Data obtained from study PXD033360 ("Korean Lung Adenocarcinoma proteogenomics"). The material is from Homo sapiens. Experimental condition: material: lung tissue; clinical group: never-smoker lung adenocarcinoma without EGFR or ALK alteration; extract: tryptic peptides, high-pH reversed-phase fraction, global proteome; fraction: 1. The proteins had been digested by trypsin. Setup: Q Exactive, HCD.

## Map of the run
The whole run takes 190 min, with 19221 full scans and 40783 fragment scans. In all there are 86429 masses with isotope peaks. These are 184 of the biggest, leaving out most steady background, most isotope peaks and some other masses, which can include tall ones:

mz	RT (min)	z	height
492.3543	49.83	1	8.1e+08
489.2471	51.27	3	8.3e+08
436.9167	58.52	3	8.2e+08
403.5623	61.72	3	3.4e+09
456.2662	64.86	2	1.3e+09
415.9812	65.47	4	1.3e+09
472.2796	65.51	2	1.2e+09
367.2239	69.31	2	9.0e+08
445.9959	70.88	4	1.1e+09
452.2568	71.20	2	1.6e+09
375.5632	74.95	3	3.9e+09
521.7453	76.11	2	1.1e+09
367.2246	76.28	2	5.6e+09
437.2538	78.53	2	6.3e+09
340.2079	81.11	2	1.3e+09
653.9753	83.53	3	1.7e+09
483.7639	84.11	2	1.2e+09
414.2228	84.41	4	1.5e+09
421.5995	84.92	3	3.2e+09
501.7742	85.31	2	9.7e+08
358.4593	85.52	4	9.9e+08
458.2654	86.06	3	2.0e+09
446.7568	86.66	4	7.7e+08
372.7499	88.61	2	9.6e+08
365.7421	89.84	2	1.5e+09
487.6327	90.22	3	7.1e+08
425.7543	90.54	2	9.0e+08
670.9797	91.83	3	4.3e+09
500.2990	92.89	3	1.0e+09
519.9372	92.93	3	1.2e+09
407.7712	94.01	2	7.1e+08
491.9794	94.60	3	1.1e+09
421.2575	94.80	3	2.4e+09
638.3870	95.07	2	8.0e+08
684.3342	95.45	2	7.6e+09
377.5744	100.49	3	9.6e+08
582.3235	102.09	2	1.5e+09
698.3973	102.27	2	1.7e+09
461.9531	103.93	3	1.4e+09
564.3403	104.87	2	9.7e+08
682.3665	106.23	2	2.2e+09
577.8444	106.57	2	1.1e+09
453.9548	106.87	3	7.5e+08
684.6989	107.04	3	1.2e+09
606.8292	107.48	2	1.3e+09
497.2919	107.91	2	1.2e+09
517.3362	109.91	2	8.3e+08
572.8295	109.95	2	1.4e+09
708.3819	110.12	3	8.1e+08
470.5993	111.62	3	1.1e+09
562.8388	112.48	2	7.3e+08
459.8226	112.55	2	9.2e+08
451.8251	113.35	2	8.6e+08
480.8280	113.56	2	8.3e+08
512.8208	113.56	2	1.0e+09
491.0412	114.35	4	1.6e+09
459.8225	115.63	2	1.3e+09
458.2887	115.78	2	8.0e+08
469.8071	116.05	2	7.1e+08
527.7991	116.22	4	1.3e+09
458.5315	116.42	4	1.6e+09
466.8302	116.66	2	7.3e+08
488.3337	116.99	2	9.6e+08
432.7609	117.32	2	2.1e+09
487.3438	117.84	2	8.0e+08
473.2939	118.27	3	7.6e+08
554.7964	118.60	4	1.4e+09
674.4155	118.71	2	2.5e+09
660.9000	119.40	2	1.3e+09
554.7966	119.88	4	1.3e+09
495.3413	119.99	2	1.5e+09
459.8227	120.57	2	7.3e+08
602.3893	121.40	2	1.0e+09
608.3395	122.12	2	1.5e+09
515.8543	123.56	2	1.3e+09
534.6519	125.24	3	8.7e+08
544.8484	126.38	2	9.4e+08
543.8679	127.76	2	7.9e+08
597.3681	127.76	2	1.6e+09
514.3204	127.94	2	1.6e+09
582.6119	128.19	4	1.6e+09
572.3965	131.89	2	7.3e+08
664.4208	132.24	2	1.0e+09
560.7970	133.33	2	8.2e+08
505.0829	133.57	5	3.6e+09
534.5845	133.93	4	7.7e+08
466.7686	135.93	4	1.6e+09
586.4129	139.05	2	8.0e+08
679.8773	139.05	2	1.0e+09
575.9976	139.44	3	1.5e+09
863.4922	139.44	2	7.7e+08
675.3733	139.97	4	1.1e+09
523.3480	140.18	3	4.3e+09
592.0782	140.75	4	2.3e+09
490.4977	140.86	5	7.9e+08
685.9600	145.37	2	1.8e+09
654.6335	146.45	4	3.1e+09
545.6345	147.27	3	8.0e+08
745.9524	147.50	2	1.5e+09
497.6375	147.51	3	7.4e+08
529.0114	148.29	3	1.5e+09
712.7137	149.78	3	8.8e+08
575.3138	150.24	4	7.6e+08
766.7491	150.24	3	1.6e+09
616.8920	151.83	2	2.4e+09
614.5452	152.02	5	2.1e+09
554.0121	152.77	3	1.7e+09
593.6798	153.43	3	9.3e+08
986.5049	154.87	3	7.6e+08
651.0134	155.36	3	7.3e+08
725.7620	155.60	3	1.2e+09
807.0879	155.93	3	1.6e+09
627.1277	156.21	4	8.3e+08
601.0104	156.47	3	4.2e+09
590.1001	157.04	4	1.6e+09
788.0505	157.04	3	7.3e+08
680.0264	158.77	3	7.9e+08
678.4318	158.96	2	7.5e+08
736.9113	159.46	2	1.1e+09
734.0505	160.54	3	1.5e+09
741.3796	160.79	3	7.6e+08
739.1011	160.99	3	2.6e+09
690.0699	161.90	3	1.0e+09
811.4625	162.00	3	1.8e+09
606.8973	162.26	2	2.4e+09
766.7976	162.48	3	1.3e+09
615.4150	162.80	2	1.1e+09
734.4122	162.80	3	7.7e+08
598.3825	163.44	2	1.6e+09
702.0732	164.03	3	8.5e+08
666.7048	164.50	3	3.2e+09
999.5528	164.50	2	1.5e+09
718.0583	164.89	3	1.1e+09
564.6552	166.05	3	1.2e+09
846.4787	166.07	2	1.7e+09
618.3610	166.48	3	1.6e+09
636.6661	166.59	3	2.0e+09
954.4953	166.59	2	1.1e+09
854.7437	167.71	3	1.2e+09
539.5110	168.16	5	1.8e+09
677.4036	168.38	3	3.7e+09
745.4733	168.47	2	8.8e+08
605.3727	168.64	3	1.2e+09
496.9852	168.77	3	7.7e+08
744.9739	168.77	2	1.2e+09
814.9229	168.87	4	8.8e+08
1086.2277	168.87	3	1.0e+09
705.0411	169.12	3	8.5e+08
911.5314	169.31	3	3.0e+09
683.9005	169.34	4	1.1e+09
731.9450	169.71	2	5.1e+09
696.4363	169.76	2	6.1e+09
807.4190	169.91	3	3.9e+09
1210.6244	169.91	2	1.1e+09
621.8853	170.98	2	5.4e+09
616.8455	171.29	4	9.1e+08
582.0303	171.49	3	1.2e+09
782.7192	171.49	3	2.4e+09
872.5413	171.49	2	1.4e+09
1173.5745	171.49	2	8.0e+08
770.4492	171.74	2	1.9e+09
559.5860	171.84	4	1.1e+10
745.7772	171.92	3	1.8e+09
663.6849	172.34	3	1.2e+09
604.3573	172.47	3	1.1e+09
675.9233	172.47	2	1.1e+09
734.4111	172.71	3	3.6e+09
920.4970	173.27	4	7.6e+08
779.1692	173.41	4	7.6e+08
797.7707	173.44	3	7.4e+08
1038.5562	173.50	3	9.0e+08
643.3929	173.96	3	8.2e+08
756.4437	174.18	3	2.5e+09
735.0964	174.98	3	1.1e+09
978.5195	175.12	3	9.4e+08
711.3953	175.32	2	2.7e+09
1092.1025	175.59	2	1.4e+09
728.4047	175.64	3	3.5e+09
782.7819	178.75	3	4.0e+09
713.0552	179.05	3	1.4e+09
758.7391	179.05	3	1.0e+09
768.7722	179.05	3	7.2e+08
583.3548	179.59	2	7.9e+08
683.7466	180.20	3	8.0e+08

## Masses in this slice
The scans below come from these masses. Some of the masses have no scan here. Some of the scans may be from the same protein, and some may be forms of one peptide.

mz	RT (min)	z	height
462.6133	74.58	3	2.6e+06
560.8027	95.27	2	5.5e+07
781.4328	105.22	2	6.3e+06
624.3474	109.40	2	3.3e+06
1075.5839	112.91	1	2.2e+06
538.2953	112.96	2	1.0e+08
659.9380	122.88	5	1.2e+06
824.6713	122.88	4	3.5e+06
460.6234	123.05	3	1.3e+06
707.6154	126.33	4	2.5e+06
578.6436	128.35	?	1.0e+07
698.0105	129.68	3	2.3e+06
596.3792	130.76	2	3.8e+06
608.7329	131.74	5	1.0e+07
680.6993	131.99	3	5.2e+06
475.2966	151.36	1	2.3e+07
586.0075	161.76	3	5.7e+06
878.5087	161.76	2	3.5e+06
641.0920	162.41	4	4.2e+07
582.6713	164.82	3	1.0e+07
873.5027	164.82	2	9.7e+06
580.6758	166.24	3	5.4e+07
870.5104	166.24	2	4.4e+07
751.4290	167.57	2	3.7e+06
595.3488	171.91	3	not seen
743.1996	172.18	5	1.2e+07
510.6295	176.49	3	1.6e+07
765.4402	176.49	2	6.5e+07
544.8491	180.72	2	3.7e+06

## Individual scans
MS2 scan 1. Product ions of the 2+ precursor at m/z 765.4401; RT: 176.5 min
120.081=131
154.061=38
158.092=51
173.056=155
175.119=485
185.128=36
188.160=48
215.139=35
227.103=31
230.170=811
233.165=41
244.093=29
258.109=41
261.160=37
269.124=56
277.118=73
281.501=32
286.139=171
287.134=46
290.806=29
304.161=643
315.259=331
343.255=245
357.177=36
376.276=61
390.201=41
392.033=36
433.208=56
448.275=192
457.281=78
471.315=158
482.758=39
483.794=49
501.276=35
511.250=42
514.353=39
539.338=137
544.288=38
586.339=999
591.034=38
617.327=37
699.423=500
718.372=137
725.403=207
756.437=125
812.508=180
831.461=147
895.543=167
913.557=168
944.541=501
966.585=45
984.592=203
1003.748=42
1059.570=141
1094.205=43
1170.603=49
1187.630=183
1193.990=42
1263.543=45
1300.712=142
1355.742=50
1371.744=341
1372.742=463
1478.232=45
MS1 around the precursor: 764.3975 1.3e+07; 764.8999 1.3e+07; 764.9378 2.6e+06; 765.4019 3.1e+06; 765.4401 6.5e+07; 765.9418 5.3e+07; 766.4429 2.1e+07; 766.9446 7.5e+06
First choice: [+229.1629]-LQDIITALEER
Est. probability: 0.99
Source protein: Inositol 1,4,5-trisphosphate-gated calcium channel ITPR3 (ITPR3, Q14573)
Ion assignments:
- 175.119: y1
- 304.161: y2
- 433.208: y3
- 617.327: y5
- 718.372: y6
- 831.461: y7
- 944.541: y8
- 1059.570: y9
- 1187.630: y10
- 343.255: b1
- 471.315: b2
- 586.339: b3
- 699.423: b4
- 812.508: b5
- 913.557: b6
- 984.592: b7
- 158.092: y1-NH3
- 287.134: y2-NH3
- 1170.603: y10-NH3
- 895.543: b6-H2O
- 966.585: b7-H2O
- 315.259: a1
- 756.437: prec-H2O++
- 185.128: AL internal
- 215.139: IT internal
- 244.093: QD internal
- 357.177: QDI internal
- 230.170: intact tag

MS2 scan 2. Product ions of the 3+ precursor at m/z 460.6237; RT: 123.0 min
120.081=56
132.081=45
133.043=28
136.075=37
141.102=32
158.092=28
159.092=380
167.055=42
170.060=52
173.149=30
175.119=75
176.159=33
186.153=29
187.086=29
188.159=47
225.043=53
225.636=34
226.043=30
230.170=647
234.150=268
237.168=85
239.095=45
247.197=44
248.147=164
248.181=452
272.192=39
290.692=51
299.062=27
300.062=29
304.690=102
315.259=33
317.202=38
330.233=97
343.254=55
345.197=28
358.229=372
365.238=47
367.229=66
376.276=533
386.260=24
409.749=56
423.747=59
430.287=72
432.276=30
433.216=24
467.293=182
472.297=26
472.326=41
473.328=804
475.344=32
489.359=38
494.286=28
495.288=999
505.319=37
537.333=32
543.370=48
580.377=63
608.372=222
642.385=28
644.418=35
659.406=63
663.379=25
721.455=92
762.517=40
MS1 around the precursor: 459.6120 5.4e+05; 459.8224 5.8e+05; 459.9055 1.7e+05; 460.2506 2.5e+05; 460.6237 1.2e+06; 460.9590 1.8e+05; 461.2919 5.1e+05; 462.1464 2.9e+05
First choice: [+229.1629]-QHILWPK[+229.1629]
Est. probability: 0.98
Source protein: Tetratricopeptide repeat protein 17 (TTC17, Q96AE7)
Ion assignments:
- 376.276: y1
- 473.328: y2
- 237.168: y2++
- 659.406: y3
- 358.229: b1
- 495.288: b2
- 248.147: b2++
- 608.372: b3
- 304.690: b3++
- 721.455: b4
- 642.385: y3-NH3
- 494.286: b6-NH3++
- 330.233: a1
- 467.293: a2
- 580.377: a3
- 159.092: imm W
- 230.170: intact tag

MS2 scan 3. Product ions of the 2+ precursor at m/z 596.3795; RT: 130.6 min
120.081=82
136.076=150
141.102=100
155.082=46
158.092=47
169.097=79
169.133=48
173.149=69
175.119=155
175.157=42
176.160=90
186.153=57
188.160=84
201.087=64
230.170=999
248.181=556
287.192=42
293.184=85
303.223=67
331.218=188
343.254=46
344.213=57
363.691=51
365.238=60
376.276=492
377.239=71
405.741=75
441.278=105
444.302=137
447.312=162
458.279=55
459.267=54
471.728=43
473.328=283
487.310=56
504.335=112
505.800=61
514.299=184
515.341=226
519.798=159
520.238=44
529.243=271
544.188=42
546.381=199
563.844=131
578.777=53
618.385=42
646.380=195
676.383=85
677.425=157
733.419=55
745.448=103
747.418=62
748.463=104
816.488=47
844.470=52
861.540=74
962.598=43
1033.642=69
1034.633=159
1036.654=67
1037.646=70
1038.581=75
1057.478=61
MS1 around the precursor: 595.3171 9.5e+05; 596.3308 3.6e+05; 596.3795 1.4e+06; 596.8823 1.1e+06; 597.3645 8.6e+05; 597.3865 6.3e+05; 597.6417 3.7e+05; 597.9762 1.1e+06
First choice: [+229.1629]-TLAMVAK[+229.1629]
Est. probability: 0.99
Source protein: Inositol 1,4,5-trisphosphate-gated calcium channel ITPR3 (ITPR3, Q14573)
Ion assignments:
- 376.276: y1
- 447.312: y2
- 546.381: y3
- 677.425: y4
- 748.463: y5
- 861.540: y6
- 331.218: b1
- 444.302: b2
- 515.341: b3
- 646.380: b4
- 745.448: b5
- 816.488: b6
- 303.223: a1
- 618.385: a4
- 230.170: intact tag

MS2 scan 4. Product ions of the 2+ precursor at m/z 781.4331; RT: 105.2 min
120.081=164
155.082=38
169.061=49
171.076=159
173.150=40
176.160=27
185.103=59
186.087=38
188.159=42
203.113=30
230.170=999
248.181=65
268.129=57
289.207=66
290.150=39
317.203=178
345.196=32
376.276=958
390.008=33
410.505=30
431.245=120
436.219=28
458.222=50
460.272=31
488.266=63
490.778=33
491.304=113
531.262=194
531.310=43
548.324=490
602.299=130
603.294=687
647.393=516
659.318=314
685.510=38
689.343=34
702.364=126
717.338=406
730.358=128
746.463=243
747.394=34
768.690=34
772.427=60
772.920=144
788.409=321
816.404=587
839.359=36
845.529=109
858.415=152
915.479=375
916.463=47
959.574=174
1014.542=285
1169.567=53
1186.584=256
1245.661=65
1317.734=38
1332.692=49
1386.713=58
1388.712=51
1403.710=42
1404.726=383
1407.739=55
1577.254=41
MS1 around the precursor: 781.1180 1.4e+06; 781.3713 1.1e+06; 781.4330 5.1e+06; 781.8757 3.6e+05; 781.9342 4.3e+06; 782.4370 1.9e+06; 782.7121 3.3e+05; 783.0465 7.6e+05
First choice: [+229.1629]-SNGDNVVVGDK[+229.1629]
Est. probability: 0.99
Source protein: Inositol 1,4,5-trisphosphate-gated calcium channel ITPR3 (ITPR3, Q14573)
Ion assignments:
- 376.276: y1
- 491.304: y2
- 548.324: y3
- 647.393: y4
- 746.463: y5
- 845.529: y6
- 959.574: y7
- 1245.661: y10
- 317.203: b1
- 431.245: b2
- 488.266: b3
- 603.294: b4
- 717.338: b5
- 816.404: b6
- 915.479: b7
- 1014.542: b8
- 1186.584: b10
- 1169.567: b10-NH3
- 289.207: a1
- 460.272: a3
- 689.343: a5
- 788.409: a6
- 772.427: prec-H2O++
- 772.920: prec-NH3++
- 230.170: intact tag

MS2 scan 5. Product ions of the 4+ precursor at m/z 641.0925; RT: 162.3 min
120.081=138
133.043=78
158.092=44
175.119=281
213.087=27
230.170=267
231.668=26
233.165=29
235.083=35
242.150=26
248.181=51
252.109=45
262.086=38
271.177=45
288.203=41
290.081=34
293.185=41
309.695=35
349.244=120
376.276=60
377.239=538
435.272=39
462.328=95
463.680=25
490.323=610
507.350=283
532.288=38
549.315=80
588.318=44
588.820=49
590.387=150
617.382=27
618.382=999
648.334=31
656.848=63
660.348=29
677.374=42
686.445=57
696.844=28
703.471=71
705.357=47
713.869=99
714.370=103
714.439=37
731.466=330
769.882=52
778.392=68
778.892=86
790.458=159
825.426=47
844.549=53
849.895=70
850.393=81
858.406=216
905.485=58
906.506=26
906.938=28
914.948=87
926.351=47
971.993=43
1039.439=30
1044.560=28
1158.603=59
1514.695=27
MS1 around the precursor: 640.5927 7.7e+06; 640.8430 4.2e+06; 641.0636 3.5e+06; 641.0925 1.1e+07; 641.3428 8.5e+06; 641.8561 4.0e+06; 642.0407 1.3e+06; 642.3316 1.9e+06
First choice: [+229.1629]-FLQLLC[+57.0215]ENHNRDLQNFLR as its M+2 isotope
Est. probability: 0.99
Source protein: Inositol 1,4,5-trisphosphate-gated calcium channel ITPR3 (ITPR3, Q14573) (or a close relative)
Ion assignments:
- 175.119: y1
- 288.203: y2
- 435.272: y3
- 549.315: y4
- 677.374: y5
- 790.458: y6
- 905.485: y7
- 588.318: y9++
- 656.848: y10++
- 713.869: y11++
- 778.392: y12++
- 858.406: y13++
- 914.948: y14++
- 377.239: b1
- 490.323: b2
- 618.382: b3
- 731.466: b4
- 844.549: b5
- 158.092: y1-NH3
- 271.177: y2-NH3
- 532.288: y4-NH3
- 660.348: y5-NH3
- 1044.560: y8-NH3
- 1158.603: y9-NH3
- 648.334: y10-NH3++
- 705.357: y11-NH3++
- 769.882: y12-NH3++
- 849.895: y13-NH3++
- 714.439: b4-NH3
- 349.244: a1
- 462.328: a2
- 590.387: a3
- 703.471: a4
- 242.150: LQ internal
- 252.109: NH internal
- 262.086: C[+57.0215]E-CO internal
- 290.081: C[+57.0215]E internal
- 120.081: imm F
- 133.043: imm C(cam)
- 230.170: intact tag
- 588.820: y9++ iso1
- 714.370: y11++ iso1
- 778.892: y12++ iso1
- 850.393: y13-NH3++ iso1

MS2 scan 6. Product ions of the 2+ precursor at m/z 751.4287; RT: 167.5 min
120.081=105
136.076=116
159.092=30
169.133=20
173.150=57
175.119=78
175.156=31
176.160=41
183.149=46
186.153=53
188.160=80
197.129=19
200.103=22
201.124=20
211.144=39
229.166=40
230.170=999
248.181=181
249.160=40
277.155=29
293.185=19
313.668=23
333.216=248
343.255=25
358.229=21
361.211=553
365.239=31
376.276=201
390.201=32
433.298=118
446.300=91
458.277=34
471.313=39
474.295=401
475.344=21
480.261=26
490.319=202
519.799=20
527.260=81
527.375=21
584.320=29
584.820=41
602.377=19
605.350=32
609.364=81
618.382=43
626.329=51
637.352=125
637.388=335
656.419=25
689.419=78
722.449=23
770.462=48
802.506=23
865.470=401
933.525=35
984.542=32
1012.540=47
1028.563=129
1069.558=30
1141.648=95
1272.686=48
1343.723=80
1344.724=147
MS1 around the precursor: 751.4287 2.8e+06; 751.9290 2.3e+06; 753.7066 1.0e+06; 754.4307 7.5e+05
First choice: [+229.1629]-MLYLDFGGK[+229.1629]
Est. probability: 0.99
Source protein: Beta-1-syntrophin (SNTB1, Q13884)
Ion assignments:
- 376.276: y1
- 433.298: y2
- 490.319: y3
- 637.388: y4
- 1028.563: y7
- 1141.648: y8
- 361.211: b1
- 474.295: b2
- 865.470: b5
- 1012.540: b6
- 1069.558: b7
- 333.216: a1
- 446.300: a2
- 609.364: a3
- 984.542: a6
- 249.160: LY-CO internal
- 277.155: LY internal
- 120.081: imm F
- 136.076: imm Y
- 230.170: intact tag

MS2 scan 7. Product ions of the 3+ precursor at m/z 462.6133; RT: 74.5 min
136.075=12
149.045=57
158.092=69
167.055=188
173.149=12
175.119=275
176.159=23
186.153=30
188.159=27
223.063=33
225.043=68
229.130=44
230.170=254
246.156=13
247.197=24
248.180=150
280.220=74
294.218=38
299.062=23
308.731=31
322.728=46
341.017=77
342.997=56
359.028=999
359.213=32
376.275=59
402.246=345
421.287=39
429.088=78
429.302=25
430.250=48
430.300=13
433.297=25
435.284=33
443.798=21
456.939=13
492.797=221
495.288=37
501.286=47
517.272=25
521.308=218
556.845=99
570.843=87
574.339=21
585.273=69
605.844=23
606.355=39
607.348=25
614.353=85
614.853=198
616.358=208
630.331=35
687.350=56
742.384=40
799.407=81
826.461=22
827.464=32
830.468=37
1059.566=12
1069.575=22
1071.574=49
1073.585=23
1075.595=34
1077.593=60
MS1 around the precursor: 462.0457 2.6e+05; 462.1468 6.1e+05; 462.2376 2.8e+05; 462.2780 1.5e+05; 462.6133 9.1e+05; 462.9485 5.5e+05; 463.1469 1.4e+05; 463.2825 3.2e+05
First choice: [+229.1629]-K[+229.1629]GPQDGVAR
Est. probability: 0.99
Source protein: Tetratricopeptide repeat protein 17 (TTC17, Q96AE7)
Ion assignments:
- 175.119: y1
- 246.156: y2
- 402.246: y4
- 517.272: y5
- 742.384: y7
- 799.407: y8
- 294.218: b1++
- 322.728: b2++
- 435.284: b4++
- 492.797: b5++
- 521.308: b6++
- 570.843: b7++
- 606.355: b8++
- 158.092: y1-NH3
- 229.130: y2-NH3
- 456.939: prec-NH3+++
- 230.170: intact tag

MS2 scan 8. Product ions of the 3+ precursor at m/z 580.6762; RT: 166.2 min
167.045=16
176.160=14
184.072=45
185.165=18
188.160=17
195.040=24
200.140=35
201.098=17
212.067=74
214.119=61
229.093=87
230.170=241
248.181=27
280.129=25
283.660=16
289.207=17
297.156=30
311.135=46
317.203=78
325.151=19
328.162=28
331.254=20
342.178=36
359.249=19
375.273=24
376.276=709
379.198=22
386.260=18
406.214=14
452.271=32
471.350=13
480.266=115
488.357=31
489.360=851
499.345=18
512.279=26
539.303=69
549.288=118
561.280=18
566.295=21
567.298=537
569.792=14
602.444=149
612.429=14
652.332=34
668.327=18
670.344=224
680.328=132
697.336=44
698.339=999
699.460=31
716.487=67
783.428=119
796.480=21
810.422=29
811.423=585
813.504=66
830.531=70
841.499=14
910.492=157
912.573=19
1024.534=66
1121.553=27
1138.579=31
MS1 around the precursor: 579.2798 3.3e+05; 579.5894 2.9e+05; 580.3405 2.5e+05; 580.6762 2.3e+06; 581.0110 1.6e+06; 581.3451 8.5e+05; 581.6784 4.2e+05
First choice: [+229.1629]-SYSMIVNNLLK[+229.1629]
Est. probability: 0.99
Source protein: Calcyclin-binding protein (CACYBP, Q9HB71)
Ion assignments:
- 376.276: y1
- 489.360: y2
- 602.444: y3
- 716.487: y4
- 830.531: y5
- 317.203: b1
- 480.266: b2
- 567.298: b3
- 698.339: b4
- 811.423: b5
- 910.492: b6
- 1024.534: b7
- 1138.579: b8
- 359.249: y1-NH3
- 471.350: y2-H2O
- 699.460: y4-NH3
- 813.504: y5-NH3
- 912.573: y6-NH3
- 549.288: b3-H2O
- 680.328: b4-H2O
- 1121.553: b8-NH3
- 289.207: a1
- 452.271: a2
- 539.303: a3
- 670.344: a4
- 783.428: a5
- 201.098: NN-CO internal
- 214.119: VN internal
- 229.093: NN internal
- 328.162: VNN internal
- 342.178: NNL internal
- 230.170: intact tag

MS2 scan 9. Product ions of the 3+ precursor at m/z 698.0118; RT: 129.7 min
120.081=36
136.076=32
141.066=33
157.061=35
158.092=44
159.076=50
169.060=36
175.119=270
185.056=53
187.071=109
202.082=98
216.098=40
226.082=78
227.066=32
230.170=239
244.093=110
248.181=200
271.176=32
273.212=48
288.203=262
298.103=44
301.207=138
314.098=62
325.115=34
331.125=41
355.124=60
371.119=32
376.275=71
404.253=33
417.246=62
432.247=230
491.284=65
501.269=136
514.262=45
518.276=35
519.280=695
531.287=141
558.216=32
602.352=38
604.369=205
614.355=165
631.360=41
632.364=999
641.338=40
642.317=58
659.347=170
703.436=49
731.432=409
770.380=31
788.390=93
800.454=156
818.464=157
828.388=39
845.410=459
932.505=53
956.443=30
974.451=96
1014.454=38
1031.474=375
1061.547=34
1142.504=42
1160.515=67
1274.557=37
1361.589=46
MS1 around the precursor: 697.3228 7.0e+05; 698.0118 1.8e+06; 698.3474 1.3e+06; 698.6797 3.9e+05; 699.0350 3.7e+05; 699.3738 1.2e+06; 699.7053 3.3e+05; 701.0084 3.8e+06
First choice: [+229.1629]-AMSLVSNEGEGEQNEIR
Est. probability: 0.99
Source protein: Inositol 1,4,5-trisphosphate-gated calcium channel ITPR3 (ITPR3, Q14573)
Ion assignments:
- 175.119: y1
- 288.203: y2
- 417.246: y3
- 531.287: y4
- 659.347: y5
- 788.390: y6
- 845.410: y7
- 974.451: y8
- 1031.474: y9
- 1160.515: y10
- 1274.557: y11
- 1361.589: y12
- 301.207: b1
- 432.247: b2
- 519.280: b3
- 632.364: b4
- 731.432: b5
- 818.464: b6
- 932.505: b7
- 1061.547: b8
- 158.092: y1-NH3
- 271.176: y2-NH3
- 514.262: y4-NH3
- 641.338: y5-H2O
- 642.317: y5-NH3
- 770.380: y6-H2O
- 828.388: y7-NH3
- 956.443: y8-H2O
- 1014.454: y9-NH3
- 1142.504: y10-H2O
- 501.269: b3-H2O
- 614.355: b4-H2O
- 800.454: b6-H2O
- 273.212: a1
- 404.253: a2
- 491.284: a3
- 604.369: a4
- 703.436: a5
- 159.076: EG-CO internal
- 169.060: EG-H2O internal
- 187.071: EG internal
- 202.082: SN internal
- 216.098: NE-CO internal
- 226.082: NE-H2O internal
- 244.093: NE internal
- 331.125: SNE internal
- 230.170: intact tag

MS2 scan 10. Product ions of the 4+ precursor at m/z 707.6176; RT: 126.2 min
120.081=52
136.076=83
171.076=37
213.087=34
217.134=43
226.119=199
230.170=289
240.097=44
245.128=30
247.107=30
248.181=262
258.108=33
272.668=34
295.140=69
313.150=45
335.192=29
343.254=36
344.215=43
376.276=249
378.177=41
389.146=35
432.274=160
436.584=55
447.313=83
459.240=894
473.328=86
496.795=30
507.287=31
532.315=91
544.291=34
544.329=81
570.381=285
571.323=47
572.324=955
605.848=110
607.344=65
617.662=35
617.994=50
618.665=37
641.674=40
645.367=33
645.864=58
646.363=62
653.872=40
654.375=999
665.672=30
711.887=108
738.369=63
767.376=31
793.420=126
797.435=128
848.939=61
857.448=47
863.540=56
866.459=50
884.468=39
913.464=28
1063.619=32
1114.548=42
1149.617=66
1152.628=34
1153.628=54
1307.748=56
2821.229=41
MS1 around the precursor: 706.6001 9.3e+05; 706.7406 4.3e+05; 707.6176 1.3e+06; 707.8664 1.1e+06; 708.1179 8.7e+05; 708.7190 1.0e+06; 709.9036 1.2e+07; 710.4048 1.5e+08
First choice: [+229.1629]-NDIPQSTEQYDPFAEHRPPK[+229.1629]
Est. probability: 0.99
Source protein: Splicing factor 3B subunit 1 (SF3B1, O75533)
Ion assignments:
- 376.276: y1
- 473.328: y2
- 570.381: y3
- 863.540: y5
- 432.274: y5++
- 496.795: y6++
- 1063.619: y7
- 532.315: y7++
- 605.848: y8++
- 1307.748: y9
- 654.375: y9++
- 436.584: y9+++
- 711.887: y10++
- 793.420: y11++
- 857.448: y12++
- 344.215: b1
- 459.240: b2
- 572.324: b3
- 797.435: b5
- 884.468: b6
- 1114.548: b8
- 645.367: y9-H2O++
- 645.864: y9-NH3++
- 848.939: y12-NH3++
- 913.464: y13-NH3++
- 866.459: b6-H2O
- 544.329: a3
- 213.087: DP internal
- 217.134: PF-CO internal
- 226.119: PQ internal
- 240.097: EQ-H2O internal
- 245.128: PF internal
- 258.108: EQ internal
- 295.140: PQS-H2O internal
- 313.150: PQS internal
- 738.369: PFAEHR internal
- 120.081: imm F
- 136.076: imm Y
- 230.170: intact tag
- 646.363: y9-NH3++ iso1

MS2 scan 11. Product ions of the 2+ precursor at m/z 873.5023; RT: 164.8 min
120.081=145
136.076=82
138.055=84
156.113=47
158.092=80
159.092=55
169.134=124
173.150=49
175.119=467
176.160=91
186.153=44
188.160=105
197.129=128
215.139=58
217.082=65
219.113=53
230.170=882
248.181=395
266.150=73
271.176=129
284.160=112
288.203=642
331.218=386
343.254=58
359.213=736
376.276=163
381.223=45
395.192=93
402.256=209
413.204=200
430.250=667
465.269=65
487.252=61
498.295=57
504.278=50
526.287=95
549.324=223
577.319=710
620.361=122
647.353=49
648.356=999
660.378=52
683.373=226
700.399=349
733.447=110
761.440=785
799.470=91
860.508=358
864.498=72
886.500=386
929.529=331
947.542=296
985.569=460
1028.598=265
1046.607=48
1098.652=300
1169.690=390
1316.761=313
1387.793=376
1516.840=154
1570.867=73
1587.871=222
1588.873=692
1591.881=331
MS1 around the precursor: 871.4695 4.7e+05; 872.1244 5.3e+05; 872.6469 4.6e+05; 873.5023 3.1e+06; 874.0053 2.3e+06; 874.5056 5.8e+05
First choice: [+229.1629]-EAFAIVSVPVSEIR
Est. probability: 0.99
Source protein: Inositol 1,4,5-trisphosphate-gated calcium channel ITPR3 (ITPR3, Q14573)
Ion assignments:
- 175.119: y1
- 288.203: y2
- 504.278: y4
- 700.399: y6
- 799.470: y7
- 886.500: y8
- 985.569: y9
- 1098.652: y10
- 1169.690: y11
- 1316.761: y12
- 1387.793: y13
- 359.213: b1
- 430.250: b2
- 577.319: b3
- 648.356: b4
- 761.440: b5
- 860.508: b6
- 947.542: b7
- 1046.607: b8
- 158.092: y1-NH3
- 271.176: y2-NH3
- 487.252: y4-NH3
- 683.373: y6-NH3
- 929.529: b7-H2O
- 1028.598: b8-H2O
- 331.218: a1
- 402.256: a2
- 549.324: a3
- 620.361: a4
- 733.447: a5
- 864.498: prec-H2O++
- 169.134: VP-CO internal
- 197.129: VP internal
- 217.082: SE internal
- 219.113: AF internal
- 266.150: SVP-H2O internal
- 284.160: SVP internal
- 413.204: PVSE internal
- 526.287: PVSEI internal
- 120.081: imm F
- 230.170: intact tag

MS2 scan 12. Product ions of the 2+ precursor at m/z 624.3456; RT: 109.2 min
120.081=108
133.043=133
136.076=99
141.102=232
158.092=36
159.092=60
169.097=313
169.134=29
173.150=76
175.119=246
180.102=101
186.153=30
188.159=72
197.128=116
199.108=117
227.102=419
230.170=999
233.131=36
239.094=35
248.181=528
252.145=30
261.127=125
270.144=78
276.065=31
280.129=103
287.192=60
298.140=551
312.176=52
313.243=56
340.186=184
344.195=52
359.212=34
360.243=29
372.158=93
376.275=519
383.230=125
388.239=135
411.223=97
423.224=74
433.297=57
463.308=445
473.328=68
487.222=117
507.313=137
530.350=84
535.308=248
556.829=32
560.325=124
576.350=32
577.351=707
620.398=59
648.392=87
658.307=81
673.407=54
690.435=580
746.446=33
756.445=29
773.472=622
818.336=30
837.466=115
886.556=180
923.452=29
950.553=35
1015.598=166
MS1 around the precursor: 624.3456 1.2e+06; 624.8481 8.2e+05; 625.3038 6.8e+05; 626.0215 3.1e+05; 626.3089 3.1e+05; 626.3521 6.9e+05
First choice: APEIM[+15.9949]LNSK[+229.1629]
Est. probability: 0.99
Source protein: Mitogen-activated protein kinase 3 (MAPK3, P27361) (or a close relative)
Ion assignments:
- 376.275: y1
- 463.308: y2
- 577.351: y3
- 690.435: y4
- 837.466: y5
- 950.553: y6
- 169.097: b2
- 298.140: b3
- 411.223: b4
- 560.325: y3-NH3
- 673.407: y4-NH3
- 773.472: y5-CH4SO
- 886.556: y6-CH4SO
- 1015.598: y7-CH4SO
- 280.129: b3-H2O
- 141.102: a2
- 270.144: a3
- 383.230: a4
- 340.186: PEI internal
- 487.222: PEIM[+15.9949] internal
- 230.170: intact tag

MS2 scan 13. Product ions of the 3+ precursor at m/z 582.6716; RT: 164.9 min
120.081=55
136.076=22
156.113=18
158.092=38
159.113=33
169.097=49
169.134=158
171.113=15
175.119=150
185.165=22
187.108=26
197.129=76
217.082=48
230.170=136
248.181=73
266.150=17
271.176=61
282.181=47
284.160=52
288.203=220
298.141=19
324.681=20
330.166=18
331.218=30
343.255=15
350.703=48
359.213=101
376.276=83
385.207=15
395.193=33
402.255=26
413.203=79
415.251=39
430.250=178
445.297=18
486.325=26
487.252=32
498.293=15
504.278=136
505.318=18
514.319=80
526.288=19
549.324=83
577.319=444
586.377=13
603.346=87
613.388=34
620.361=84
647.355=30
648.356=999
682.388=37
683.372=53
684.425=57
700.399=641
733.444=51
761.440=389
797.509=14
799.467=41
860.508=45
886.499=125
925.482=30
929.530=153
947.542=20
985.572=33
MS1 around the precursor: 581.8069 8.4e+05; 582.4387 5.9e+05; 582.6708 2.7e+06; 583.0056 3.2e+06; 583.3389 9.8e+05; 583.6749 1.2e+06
Same neutral mass as scan 11, at another charge and at about the same time. The peaks in common include that scan's b7, y1, y2, y4, y6, y7, y8 and y9.
First choice: [+229.1629]-EAFAIVSVPVSEIR
Est. probability: 0.99
Source protein: Inositol 1,4,5-trisphosphate-gated calcium channel ITPR3 (ITPR3, Q14573)
Ion assignments:
- 175.119: y1
- 288.203: y2
- 504.278: y4
- 603.346: y5
- 700.399: y6
- 350.703: y6++
- 799.467: y7
- 886.499: y8
- 985.572: y9
- 359.213: b1
- 430.250: b2
- 577.319: b3
- 648.356: b4
- 761.440: b5
- 860.508: b6
- 947.542: b7
- 158.092: y1-NH3
- 271.176: y2-NH3
- 487.252: y4-NH3
- 682.388: y6-H2O
- 683.372: y6-NH3
- 929.530: b7-H2O
- 331.218: a1
- 402.255: a2
- 549.324: a3
- 620.361: a4
- 733.444: a5
- 159.113: VS-CO internal
- 169.097: VS-H2O internal
- 169.134: VP-CO internal
- 187.108: VS internal
- 197.129: VP internal
- 217.082: SE internal
- 266.150: SVP-H2O internal
- 284.160: SVP internal
- 330.166: SEI internal
- 413.203: PVSE internal
- 526.288: PVSEI internal
- 120.081: imm F
- 230.170: intact tag

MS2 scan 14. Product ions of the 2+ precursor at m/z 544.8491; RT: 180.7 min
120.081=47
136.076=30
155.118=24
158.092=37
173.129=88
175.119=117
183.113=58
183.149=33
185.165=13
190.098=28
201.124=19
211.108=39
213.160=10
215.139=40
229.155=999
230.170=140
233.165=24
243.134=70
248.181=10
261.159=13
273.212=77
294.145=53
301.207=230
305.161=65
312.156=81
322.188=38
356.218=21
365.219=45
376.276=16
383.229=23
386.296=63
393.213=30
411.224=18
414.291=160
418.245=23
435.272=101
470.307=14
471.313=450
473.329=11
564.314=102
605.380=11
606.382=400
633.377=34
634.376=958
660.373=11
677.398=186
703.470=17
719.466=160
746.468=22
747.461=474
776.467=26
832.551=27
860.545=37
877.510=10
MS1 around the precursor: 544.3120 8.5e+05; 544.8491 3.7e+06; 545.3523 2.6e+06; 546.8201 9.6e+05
First choice: [+229.1629]-AIGYLIPL
Est. probability: 0.95
Source protein: Splicing factor 3B subunit 1 (SF3B1, O75533)
Ion assignments:
- 229.155: y2
- 301.207: b1
- 414.291: b2
- 471.313: b3
- 634.376: b4
- 747.461: b5
- 860.545: b6
- 273.212: a1
- 386.296: a2
- 606.382: a4
- 719.466: a5
- 832.551: a6
- 136.076: imm Y
- 230.170: intact tag

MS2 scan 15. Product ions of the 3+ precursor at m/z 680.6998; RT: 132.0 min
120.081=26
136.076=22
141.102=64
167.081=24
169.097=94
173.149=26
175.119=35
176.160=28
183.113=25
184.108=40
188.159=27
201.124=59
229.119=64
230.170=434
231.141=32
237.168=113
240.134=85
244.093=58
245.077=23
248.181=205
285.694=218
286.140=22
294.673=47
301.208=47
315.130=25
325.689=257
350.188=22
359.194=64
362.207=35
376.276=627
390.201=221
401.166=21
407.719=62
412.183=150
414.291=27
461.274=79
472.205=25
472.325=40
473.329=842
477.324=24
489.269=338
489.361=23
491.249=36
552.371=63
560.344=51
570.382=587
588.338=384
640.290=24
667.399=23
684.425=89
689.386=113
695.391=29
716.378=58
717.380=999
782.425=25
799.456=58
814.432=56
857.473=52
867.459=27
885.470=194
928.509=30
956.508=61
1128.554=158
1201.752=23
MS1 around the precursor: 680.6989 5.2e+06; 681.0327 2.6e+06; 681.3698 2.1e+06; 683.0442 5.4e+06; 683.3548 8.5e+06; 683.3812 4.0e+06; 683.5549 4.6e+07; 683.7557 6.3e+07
First choice: [+229.1629]-C[+57.0215]VVEPAAGDLDNPPK[+229.1629]
Est. probability: 0.99
Source protein: Inositol 1,4,5-trisphosphate-gated calcium channel ITPR3 (ITPR3, Q14573)
Ion assignments:
- 376.276: y1
- 473.329: y2
- 237.168: y2++
- 570.382: y3
- 285.694: y3++
- 684.425: y4
- 799.456: y5
- 390.201: b1
- 489.269: b2
- 588.338: b3
- 717.380: b4
- 814.432: b5
- 885.470: b6
- 956.508: b7
- 1128.554: b9
- 552.371: y3-H2O
- 667.399: y4-NH3
- 782.425: y5-NH3
- 867.459: b6-H2O
- 362.207: a1
- 461.274: a2
- 560.344: a3
- 689.386: a4
- 857.473: a6
- 928.509: a7
- 141.102: PA-CO internal
- 169.097: PA internal
- 201.124: VE-CO internal
- 229.119: VE internal
- 240.134: PAA internal
- 244.093: AGD internal
- 286.140: GDL internal
- 315.130: AAGD internal
- 401.166: GDLD internal
- 412.183: PAAGD internal
- 230.170: intact tag

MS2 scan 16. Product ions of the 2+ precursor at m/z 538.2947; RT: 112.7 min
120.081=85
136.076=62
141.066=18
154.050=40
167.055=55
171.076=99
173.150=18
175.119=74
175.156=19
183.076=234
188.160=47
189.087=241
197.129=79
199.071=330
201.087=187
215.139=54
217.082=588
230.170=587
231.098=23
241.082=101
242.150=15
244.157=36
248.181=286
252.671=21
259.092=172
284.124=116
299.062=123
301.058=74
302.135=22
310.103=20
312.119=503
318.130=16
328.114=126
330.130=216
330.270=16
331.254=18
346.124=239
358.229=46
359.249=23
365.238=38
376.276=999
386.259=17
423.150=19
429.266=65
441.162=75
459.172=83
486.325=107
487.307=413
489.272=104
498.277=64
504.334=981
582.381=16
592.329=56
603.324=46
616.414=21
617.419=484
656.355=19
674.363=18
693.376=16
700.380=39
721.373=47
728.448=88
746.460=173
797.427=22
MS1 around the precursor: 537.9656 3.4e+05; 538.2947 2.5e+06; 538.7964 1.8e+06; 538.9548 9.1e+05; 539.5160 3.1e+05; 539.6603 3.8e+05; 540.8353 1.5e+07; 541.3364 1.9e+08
First choice: [+42.0106]-ASEELQK[+229.1629]
Est. probability: 0.99
Source protein: Calcyclin-binding protein (CACYBP, Q9HB71)
Ion assignments:
- 376.276: y1
- 504.334: y2
- 617.419: y3
- 746.460: y4
- 201.087: b2
- 330.130: b3
- 459.172: b4
- 359.249: y1-NH3
- 486.325: y2-H2O
- 487.307: y2-NH3
- 728.448: y4-H2O
- 183.076: b2-H2O
- 312.119: b3-H2O
- 441.162: b4-H2O
- 302.135: a3
- 189.087: SE-CO internal
- 199.071: SE-H2O internal
- 217.082: SE internal
- 231.098: EE-CO internal
- 241.082: EE-H2O internal
- 242.150: LQ internal
- 259.092: EE internal
- 328.114: SEE-H2O internal
- 346.124: SEE internal
- 230.170: intact tag

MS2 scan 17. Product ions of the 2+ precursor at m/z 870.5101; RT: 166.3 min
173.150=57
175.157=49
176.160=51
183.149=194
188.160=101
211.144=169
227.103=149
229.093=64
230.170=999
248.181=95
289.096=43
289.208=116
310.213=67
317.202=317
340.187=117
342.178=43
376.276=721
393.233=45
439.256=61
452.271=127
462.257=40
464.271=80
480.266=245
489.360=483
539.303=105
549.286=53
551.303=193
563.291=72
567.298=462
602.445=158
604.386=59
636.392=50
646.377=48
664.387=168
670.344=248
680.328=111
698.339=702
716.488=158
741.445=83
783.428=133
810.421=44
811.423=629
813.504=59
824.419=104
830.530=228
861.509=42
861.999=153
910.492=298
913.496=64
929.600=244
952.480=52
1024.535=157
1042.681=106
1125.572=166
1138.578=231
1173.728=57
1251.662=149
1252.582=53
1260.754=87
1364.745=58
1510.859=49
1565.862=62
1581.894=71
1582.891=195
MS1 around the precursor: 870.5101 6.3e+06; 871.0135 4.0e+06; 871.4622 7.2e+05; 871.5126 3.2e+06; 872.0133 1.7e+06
The same neutral mass as scan 8, in a different charge state and at about the same time. The peaks in common include that scan's b6, b7, b8, y1, y2, y3, y4 and y5.
First choice: [+229.1629]-SYSMIVNNLLK[+229.1629]
Est. probability: 0.99
Source protein: Calcyclin-binding protein (CACYBP, Q9HB71)
Ion assignments:
- 376.276: y1
- 489.360: y2
- 602.445: y3
- 716.488: y4
- 830.530: y5
- 929.600: y6
- 1042.681: y7
- 1173.728: y8
- 1260.754: y9
- 317.202: b1
- 480.266: b2
- 567.298: b3
- 698.339: b4
- 811.423: b5
- 910.492: b6
- 1024.535: b7
- 1138.578: b8
- 1251.662: b9
- 1364.745: b10
- 813.504: y5-NH3
- 462.257: b2-H2O
- 549.286: b3-H2O
- 680.328: b4-H2O
- 289.208: a1
- 452.271: a2
- 539.303: a3
- 670.344: a4
- 783.428: a5
- 861.509: prec-H2O++
- 861.999: prec-NH3++
- 229.093: NN internal
- 342.178: NNL internal
- 230.170: intact tag

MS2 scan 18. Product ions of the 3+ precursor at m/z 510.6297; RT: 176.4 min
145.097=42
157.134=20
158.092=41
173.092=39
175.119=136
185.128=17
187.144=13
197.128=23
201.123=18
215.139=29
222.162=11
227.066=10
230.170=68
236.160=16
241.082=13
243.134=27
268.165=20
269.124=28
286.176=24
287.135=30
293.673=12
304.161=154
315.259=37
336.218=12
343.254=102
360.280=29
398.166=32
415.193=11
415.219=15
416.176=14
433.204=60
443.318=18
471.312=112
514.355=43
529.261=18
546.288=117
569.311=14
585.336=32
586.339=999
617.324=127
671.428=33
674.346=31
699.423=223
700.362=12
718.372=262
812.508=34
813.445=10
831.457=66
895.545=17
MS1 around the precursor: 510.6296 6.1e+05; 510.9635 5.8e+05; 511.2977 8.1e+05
The same neutral mass as scan 1, in a different charge state and at about the same time. Shared peaks include that scan's b4, b5, y1, y2, y3, y5, y6 and y7.
First choice: [+229.1629]-LQDIITALEER
Est. probability: 0.99
Source protein: Inositol 1,4,5-trisphosphate-gated calcium channel ITPR3 (ITPR3, Q14573)
Ion assignments:
- 175.119: y1
- 304.161: y2
- 433.204: y3
- 546.288: y4
- 617.324: y5
- 718.372: y6
- 831.457: y7
- 343.254: b1
- 471.312: b2
- 586.339: b3
- 699.423: b4
- 812.508: b5
- 158.092: y1-NH3
- 287.135: y2-NH3
- 415.193: y3-H2O
- 416.176: y3-NH3
- 529.261: y4-NH3
- 700.362: y6-H2O
- 813.445: y7-H2O
- 569.311: b3-NH3
- 895.545: b6-H2O
- 315.259: a1
- 443.318: a2
- 671.428: a4
- 145.097: TA-CO internal
- 157.134: AL-CO internal
- 173.092: TA internal
- 185.128: AL internal
- 187.144: IT-CO internal
- 197.128: IT-H2O internal
- 215.139: IT internal
- 243.134: LE internal
- 268.165: ITA-H2O internal
- 286.176: ITA internal
- 415.219: TALE internal
- 230.170: intact tag

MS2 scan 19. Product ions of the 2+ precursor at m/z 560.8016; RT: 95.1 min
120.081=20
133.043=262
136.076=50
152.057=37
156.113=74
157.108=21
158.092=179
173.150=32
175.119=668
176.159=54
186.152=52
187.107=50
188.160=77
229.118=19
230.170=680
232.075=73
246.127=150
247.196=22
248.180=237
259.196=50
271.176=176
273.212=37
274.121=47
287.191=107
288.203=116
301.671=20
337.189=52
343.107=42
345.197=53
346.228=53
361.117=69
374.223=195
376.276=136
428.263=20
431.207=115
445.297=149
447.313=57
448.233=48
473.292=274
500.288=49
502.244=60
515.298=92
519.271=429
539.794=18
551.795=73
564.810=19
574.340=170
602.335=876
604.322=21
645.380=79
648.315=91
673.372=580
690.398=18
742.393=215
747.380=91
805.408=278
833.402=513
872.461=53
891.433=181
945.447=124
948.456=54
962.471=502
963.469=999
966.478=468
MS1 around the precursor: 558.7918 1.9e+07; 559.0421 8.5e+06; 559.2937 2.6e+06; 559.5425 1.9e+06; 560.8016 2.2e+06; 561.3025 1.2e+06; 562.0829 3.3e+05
First choice: [+229.1629]-GSVEAC[+57.0215]IR
Est. probability: 0.99
Source protein: Inositol 1,4,5-trisphosphate-gated calcium channel ITPR3 (ITPR3, Q14573)
Ion assignments:
- 175.119: y1
- 288.203: y2
- 448.233: y3
- 519.271: y4
- 648.315: y5
- 747.380: y6
- 287.191: b1
- 374.223: b2
- 473.292: b3
- 602.335: b4
- 673.372: b5
- 833.402: b6
- 157.108: y1-H2O
- 158.092: y1-NH3
- 271.176: y2-NH3
- 431.207: y3-NH3
- 502.244: y4-NH3
- 259.196: a1
- 346.228: a2
- 445.297: a3
- 574.340: a4
- 645.380: a5
- 805.408: a6
- 551.795: prec-H2O++
- 187.107: SV internal
- 229.118: VE internal
- 232.075: AC[+57.0215] internal
- 246.127: C[+57.0215]I-CO internal
- 274.121: C[+57.0215]I internal
- 343.107: EAC[+57.0215]-H2O internal
- 361.117: EAC[+57.0215] internal
- 133.043: imm C(cam)
- 230.170: intact tag

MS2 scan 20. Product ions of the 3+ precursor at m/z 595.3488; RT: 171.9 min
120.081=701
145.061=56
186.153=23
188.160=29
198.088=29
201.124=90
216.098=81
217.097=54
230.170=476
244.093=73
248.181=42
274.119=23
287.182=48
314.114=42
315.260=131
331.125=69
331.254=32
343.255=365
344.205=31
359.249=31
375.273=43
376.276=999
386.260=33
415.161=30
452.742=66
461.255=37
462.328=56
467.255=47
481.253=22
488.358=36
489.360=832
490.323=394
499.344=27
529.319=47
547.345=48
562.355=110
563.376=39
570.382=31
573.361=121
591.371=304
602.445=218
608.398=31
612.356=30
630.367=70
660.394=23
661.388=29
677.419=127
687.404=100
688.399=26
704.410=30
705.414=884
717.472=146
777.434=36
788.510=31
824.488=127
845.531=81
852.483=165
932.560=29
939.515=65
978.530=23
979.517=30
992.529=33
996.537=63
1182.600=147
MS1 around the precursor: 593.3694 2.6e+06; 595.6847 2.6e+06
First choice: [+229.1629]-LFTNFSGADLLK[+229.1629]
Est. probability: 0.99
Source protein: Alpha-globin transcription factor CP2 (TFCP2, Q12800)
Ion assignments:
- 376.276: y1
- 489.360: y2
- 602.445: y3
- 717.472: y4
- 788.510: y5
- 845.531: y6
- 932.560: y7
- 343.255: b1
- 490.323: b2
- 591.371: b3
- 705.414: b4
- 852.483: b5
- 939.515: b6
- 996.537: b7
- 1182.600: b9
- 359.249: y1-NH3
- 573.361: b3-H2O
- 687.404: b4-H2O
- 978.530: b7-H2O
- 979.517: b7-NH3
- 315.260: a1
- 462.328: a2
- 563.376: a3
- 677.419: a4
- 824.488: a5
- 145.061: SG internal
- 198.088: TN-H2O internal
- 216.098: TN internal
- 244.093: GAD internal
- 331.125: SGAD internal
- 120.081: imm F
- 230.170: intact tag

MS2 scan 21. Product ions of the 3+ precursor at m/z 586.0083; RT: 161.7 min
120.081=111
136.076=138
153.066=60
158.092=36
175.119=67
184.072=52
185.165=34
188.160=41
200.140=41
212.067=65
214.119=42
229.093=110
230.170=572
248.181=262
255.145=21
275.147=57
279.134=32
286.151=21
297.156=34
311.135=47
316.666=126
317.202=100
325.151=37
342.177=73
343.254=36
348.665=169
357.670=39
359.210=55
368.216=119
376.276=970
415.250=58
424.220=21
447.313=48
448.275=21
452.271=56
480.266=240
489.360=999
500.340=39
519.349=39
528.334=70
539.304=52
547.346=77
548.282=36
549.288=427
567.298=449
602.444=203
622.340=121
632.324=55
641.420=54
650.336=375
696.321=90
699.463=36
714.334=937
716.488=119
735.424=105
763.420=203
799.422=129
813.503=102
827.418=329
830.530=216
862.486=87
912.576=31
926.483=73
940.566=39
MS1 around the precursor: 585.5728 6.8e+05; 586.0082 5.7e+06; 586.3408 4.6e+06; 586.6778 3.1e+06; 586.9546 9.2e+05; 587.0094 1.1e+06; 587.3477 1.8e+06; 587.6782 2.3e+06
Relative to scan 8, the neutral mass is about 16.00 Da heavier. Recurring here: that scan's b1, b2, b3, y1, y2, y3, y4 and y5. Shifted by that mass: that scan's b4 to 714.334, b5 to 827.418, b6 to 926.483.
First choice: [+229.1629]-SYSM[+15.9949]IVNNLLK[+229.1629]
Est. probability: 0.99
Source protein: Calcyclin-binding protein (CACYBP, Q9HB71)
Ion assignments:
- 376.276: y1
- 489.360: y2
- 602.444: y3
- 716.488: y4
- 830.530: y5
- 317.202: b1
- 480.266: b2
- 567.298: b3
- 714.334: b4
- 827.418: b5
- 926.483: b6
- 699.463: y4-NH3
- 813.503: y5-NH3
- 912.576: y6-NH3
- 549.288: b3-H2O
- 650.336: b4-CH4SO
- 696.321: b4-H2O
- 763.420: b5-CH4SO
- 862.486: b6-CH4SO
- 452.271: a2
- 539.304: a3
- 799.422: a5
- 214.119: VN internal
- 229.093: NN internal
- 342.177: NNL internal
- 136.076: imm Y
- 230.170: intact tag

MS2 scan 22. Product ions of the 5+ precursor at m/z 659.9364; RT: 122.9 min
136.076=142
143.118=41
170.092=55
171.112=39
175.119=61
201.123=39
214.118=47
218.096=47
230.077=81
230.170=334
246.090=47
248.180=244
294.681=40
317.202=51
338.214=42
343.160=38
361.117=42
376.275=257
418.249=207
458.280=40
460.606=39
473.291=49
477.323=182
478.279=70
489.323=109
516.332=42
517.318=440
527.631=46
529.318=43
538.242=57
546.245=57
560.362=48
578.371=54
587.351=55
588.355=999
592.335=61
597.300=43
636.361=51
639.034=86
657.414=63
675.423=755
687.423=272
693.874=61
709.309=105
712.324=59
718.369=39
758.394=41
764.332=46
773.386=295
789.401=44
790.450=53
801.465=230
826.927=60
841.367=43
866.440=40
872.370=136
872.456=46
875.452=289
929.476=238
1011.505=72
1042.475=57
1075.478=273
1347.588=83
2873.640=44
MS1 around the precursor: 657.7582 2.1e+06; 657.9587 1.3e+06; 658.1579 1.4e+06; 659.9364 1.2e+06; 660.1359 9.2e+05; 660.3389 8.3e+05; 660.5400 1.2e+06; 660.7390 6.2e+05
First choice: [+229.1629]-STVAVNMNDLGSQPHEDREPVDPTTK[+229.1629]
Est. probability: 0.99
Source protein: Inositol 1,4,5-trisphosphate-gated calcium channel ITPR3 (ITPR3, Q14573)
Ion assignments:
- 376.275: y1
- 477.323: y2
- 578.371: y3
- 675.423: y4
- 338.214: y4++
- 790.450: y5
- 636.361: y9++
- 693.874: y10++
- 758.394: y11++
- 826.927: y12++
- 875.452: y13++
- 1011.505: y16++
- 317.202: b1
- 418.249: b2
- 517.318: b3
- 588.355: b4
- 687.423: b5
- 801.465: b6
- 560.362: y3-H2O
- 657.414: y4-H2O
- 866.440: y13-H2O++
- 489.323: a3
- 143.118: VA-CO internal
- 171.112: VA internal
- 201.123: TV internal
- 214.118: VN internal
- 218.096: NM-CO internal
- 230.077: ND internal
- 246.090: NM internal
- 343.160: NDL internal
- 361.117: MND internal
- 764.332: PHEDRE internal
- 230.170: intact tag

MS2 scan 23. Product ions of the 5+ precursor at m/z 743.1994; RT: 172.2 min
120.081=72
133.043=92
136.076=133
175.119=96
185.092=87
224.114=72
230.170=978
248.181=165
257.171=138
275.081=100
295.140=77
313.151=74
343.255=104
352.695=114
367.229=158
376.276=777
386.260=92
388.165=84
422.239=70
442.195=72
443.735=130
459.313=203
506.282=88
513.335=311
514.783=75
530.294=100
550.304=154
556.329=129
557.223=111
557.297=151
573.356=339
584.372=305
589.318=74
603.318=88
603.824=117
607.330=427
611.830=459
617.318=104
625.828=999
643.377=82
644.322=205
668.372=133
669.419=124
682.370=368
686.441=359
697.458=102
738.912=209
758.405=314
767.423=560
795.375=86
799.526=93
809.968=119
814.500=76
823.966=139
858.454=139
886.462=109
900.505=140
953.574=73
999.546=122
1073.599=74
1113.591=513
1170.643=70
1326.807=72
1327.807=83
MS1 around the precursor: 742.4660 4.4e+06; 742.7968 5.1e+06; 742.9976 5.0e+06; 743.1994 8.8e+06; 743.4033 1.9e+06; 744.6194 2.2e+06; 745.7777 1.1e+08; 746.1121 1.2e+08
First choice: [+229.1629]-HYLDQLNHILGILGSPSQEDLNC[+57.0215]IINM[+15.9949]K[+229.1629] as its M+2 isotope
Est. probability: 0.85
Other possibilities: [+229.1629]-HYLDQLNHILGILGSP[+15.9949]SQEDLNC[+57.0215]IINMK[+229.1629] as its M+2 isotope, probability 0.05
Localization is not certain.
Source protein: Mitogen-activated protein kinase 3 (MAPK3, P27361)
Ion assignments for the leading candidate:
- 376.276: y1
- 367.229: b1
- 530.294: b2
- 643.377: b3
- 758.405: b4
- 886.462: b5
- 443.735: b5++
- 999.546: b6
- 1113.591: b7
- 557.297: b7++
- 625.828: b8++
- 682.370: b9++
- 738.912: b10++
- 767.423: b11++
- 823.966: b12++
- 858.454: b21+++
- 459.313: y2-CH4SO
- 506.282: y2-NH3
- 573.356: y3-CH4SO
- 686.441: y4-CH4SO
- 799.526: y5-CH4SO
- 1073.599: y7-CH4SO
- 617.318: b8-NH3++
- 900.505: b14-NH3++
- 185.092: SP internal
- 275.081: NC[+57.0215] internal
- 295.140: PSQ-H2O internal
- 313.151: PSQ internal
- 388.165: LNC[+57.0215] internal
- 442.195: PSQE internal
- 557.223: PSQED internal
- 133.043: imm C(cam)
- 136.076: imm Y
- 230.170: intact tag

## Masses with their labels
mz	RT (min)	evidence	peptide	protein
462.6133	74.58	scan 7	[+229.1629]-K[+229.1629]GPQDGVAR	TTC17
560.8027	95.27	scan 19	[+229.1629]-GSVEAC[+57.0215]IR	ITPR3
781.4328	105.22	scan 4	[+229.1629]-SNGDNVVVGDK[+229.1629]	ITPR3
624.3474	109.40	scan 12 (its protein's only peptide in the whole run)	APEIM[+15.9949]LNSK[+229.1629]	MAPK3 (or a close relative) (rests on one peptide)
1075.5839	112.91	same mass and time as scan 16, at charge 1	[+42.0106]-ASEELQK[+229.1629]	CACYBP
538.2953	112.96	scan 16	[+42.0106]-ASEELQK[+229.1629]	CACYBP
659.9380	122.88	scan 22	[+229.1629]-STVAVNMNDLGSQPHEDREPVDPTTK[+229.1629]	ITPR3
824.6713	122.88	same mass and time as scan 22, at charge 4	[+229.1629]-STVAVNMNDLGSQPHEDREPVDPTTK[+229.1629]	ITPR3
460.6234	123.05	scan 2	[+229.1629]-QHILWPK[+229.1629]	TTC17
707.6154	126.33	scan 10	[+229.1629]-NDIPQSTEQYDPFAEHRPPK[+229.1629]	SF3B1
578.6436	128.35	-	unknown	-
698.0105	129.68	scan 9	[+229.1629]-AMSLVSNEGEGEQNEIR	ITPR3
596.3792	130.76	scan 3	[+229.1629]-TLAMVAK[+229.1629]	ITPR3
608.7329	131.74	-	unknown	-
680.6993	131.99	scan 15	[+229.1629]-C[+57.0215]VVEPAAGDLDNPPK[+229.1629]	ITPR3
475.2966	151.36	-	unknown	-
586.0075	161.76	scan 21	[+229.1629]-SYSM[+15.9949]IVNNLLK[+229.1629]	CACYBP
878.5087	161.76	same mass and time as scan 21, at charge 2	[+229.1629]-SYSM[+15.9949]IVNNLLK[+229.1629]	CACYBP
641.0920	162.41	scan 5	[+229.1629]-FLQLLC[+57.0215]ENHNRDLQNFLR as its M+2 isotope	ITPR3 (or a close relative)
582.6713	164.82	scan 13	[+229.1629]-EAFAIVSVPVSEIR	ITPR3
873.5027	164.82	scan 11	[+229.1629]-EAFAIVSVPVSEIR	ITPR3
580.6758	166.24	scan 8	[+229.1629]-SYSMIVNNLLK[+229.1629]	CACYBP
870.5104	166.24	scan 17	[+229.1629]-SYSMIVNNLLK[+229.1629]	CACYBP
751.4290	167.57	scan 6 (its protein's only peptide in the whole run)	[+229.1629]-MLYLDFGGK[+229.1629]	SNTB1 (rests on one peptide)
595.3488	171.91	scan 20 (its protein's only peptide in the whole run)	[+229.1629]-LFTNFSGADLLK[+229.1629]	TFCP2 (rests on one peptide)
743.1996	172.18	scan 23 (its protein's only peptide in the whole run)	[+229.1629]-HYLDQLNHILGILGSPSQEDLNC[+57.0215]IINM[+15.9949]K[+229.1629] as its M+2 isotope (site uncertain)	MAPK3 (rests on one peptide)
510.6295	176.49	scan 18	[+229.1629]-LQDIITALEER	ITPR3
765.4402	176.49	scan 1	[+229.1629]-LQDIITALEER	ITPR3
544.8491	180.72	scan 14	[+229.1629]-AIGYLIPL	SF3B1

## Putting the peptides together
- Scans 1, 3, 4, 5, 9, 11, 13, 15, 18, 19 and 22: 9 peptides of Inositol 1,4,5-trisphosphate-gated calcium channel ITPR3 (ITPR3, Q14573). These scans cover residues 36-50, 172-182, 427-440, 1520-1534, 1595-1605, 1802-1827, 1876-1893 and 2607-2623 of its 2671 residues. 1 of the peptides could also come from a close relative.
- Scans 2 and 7: 2 peptides of Tetratricopeptide repeat protein 17 (TTC17, Q96AE7). These scans cover residues 496-502 and 812-820 of its 1141 residues.
- Scans 8, 16, 17 and 21: 2 peptides of Calcyclin-binding protein (CACYBP, Q9HB71). These scans cover residues 2-8 and 124-134 of its 228 residues.
- Scans 10 and 14: 2 peptides of Splicing factor 3B subunit 1 (SF3B1, O75533). These scans cover residues 92-111 and 749-756 of its 1304 residues.
- Scans 12 and 23: 2 peptides of Mitogen-activated protein kinase 3 (MAPK3, P27361). These scans cover residues 212-220 and 249-276 of its 379 residues. 1 of the peptides could also come from a close relative.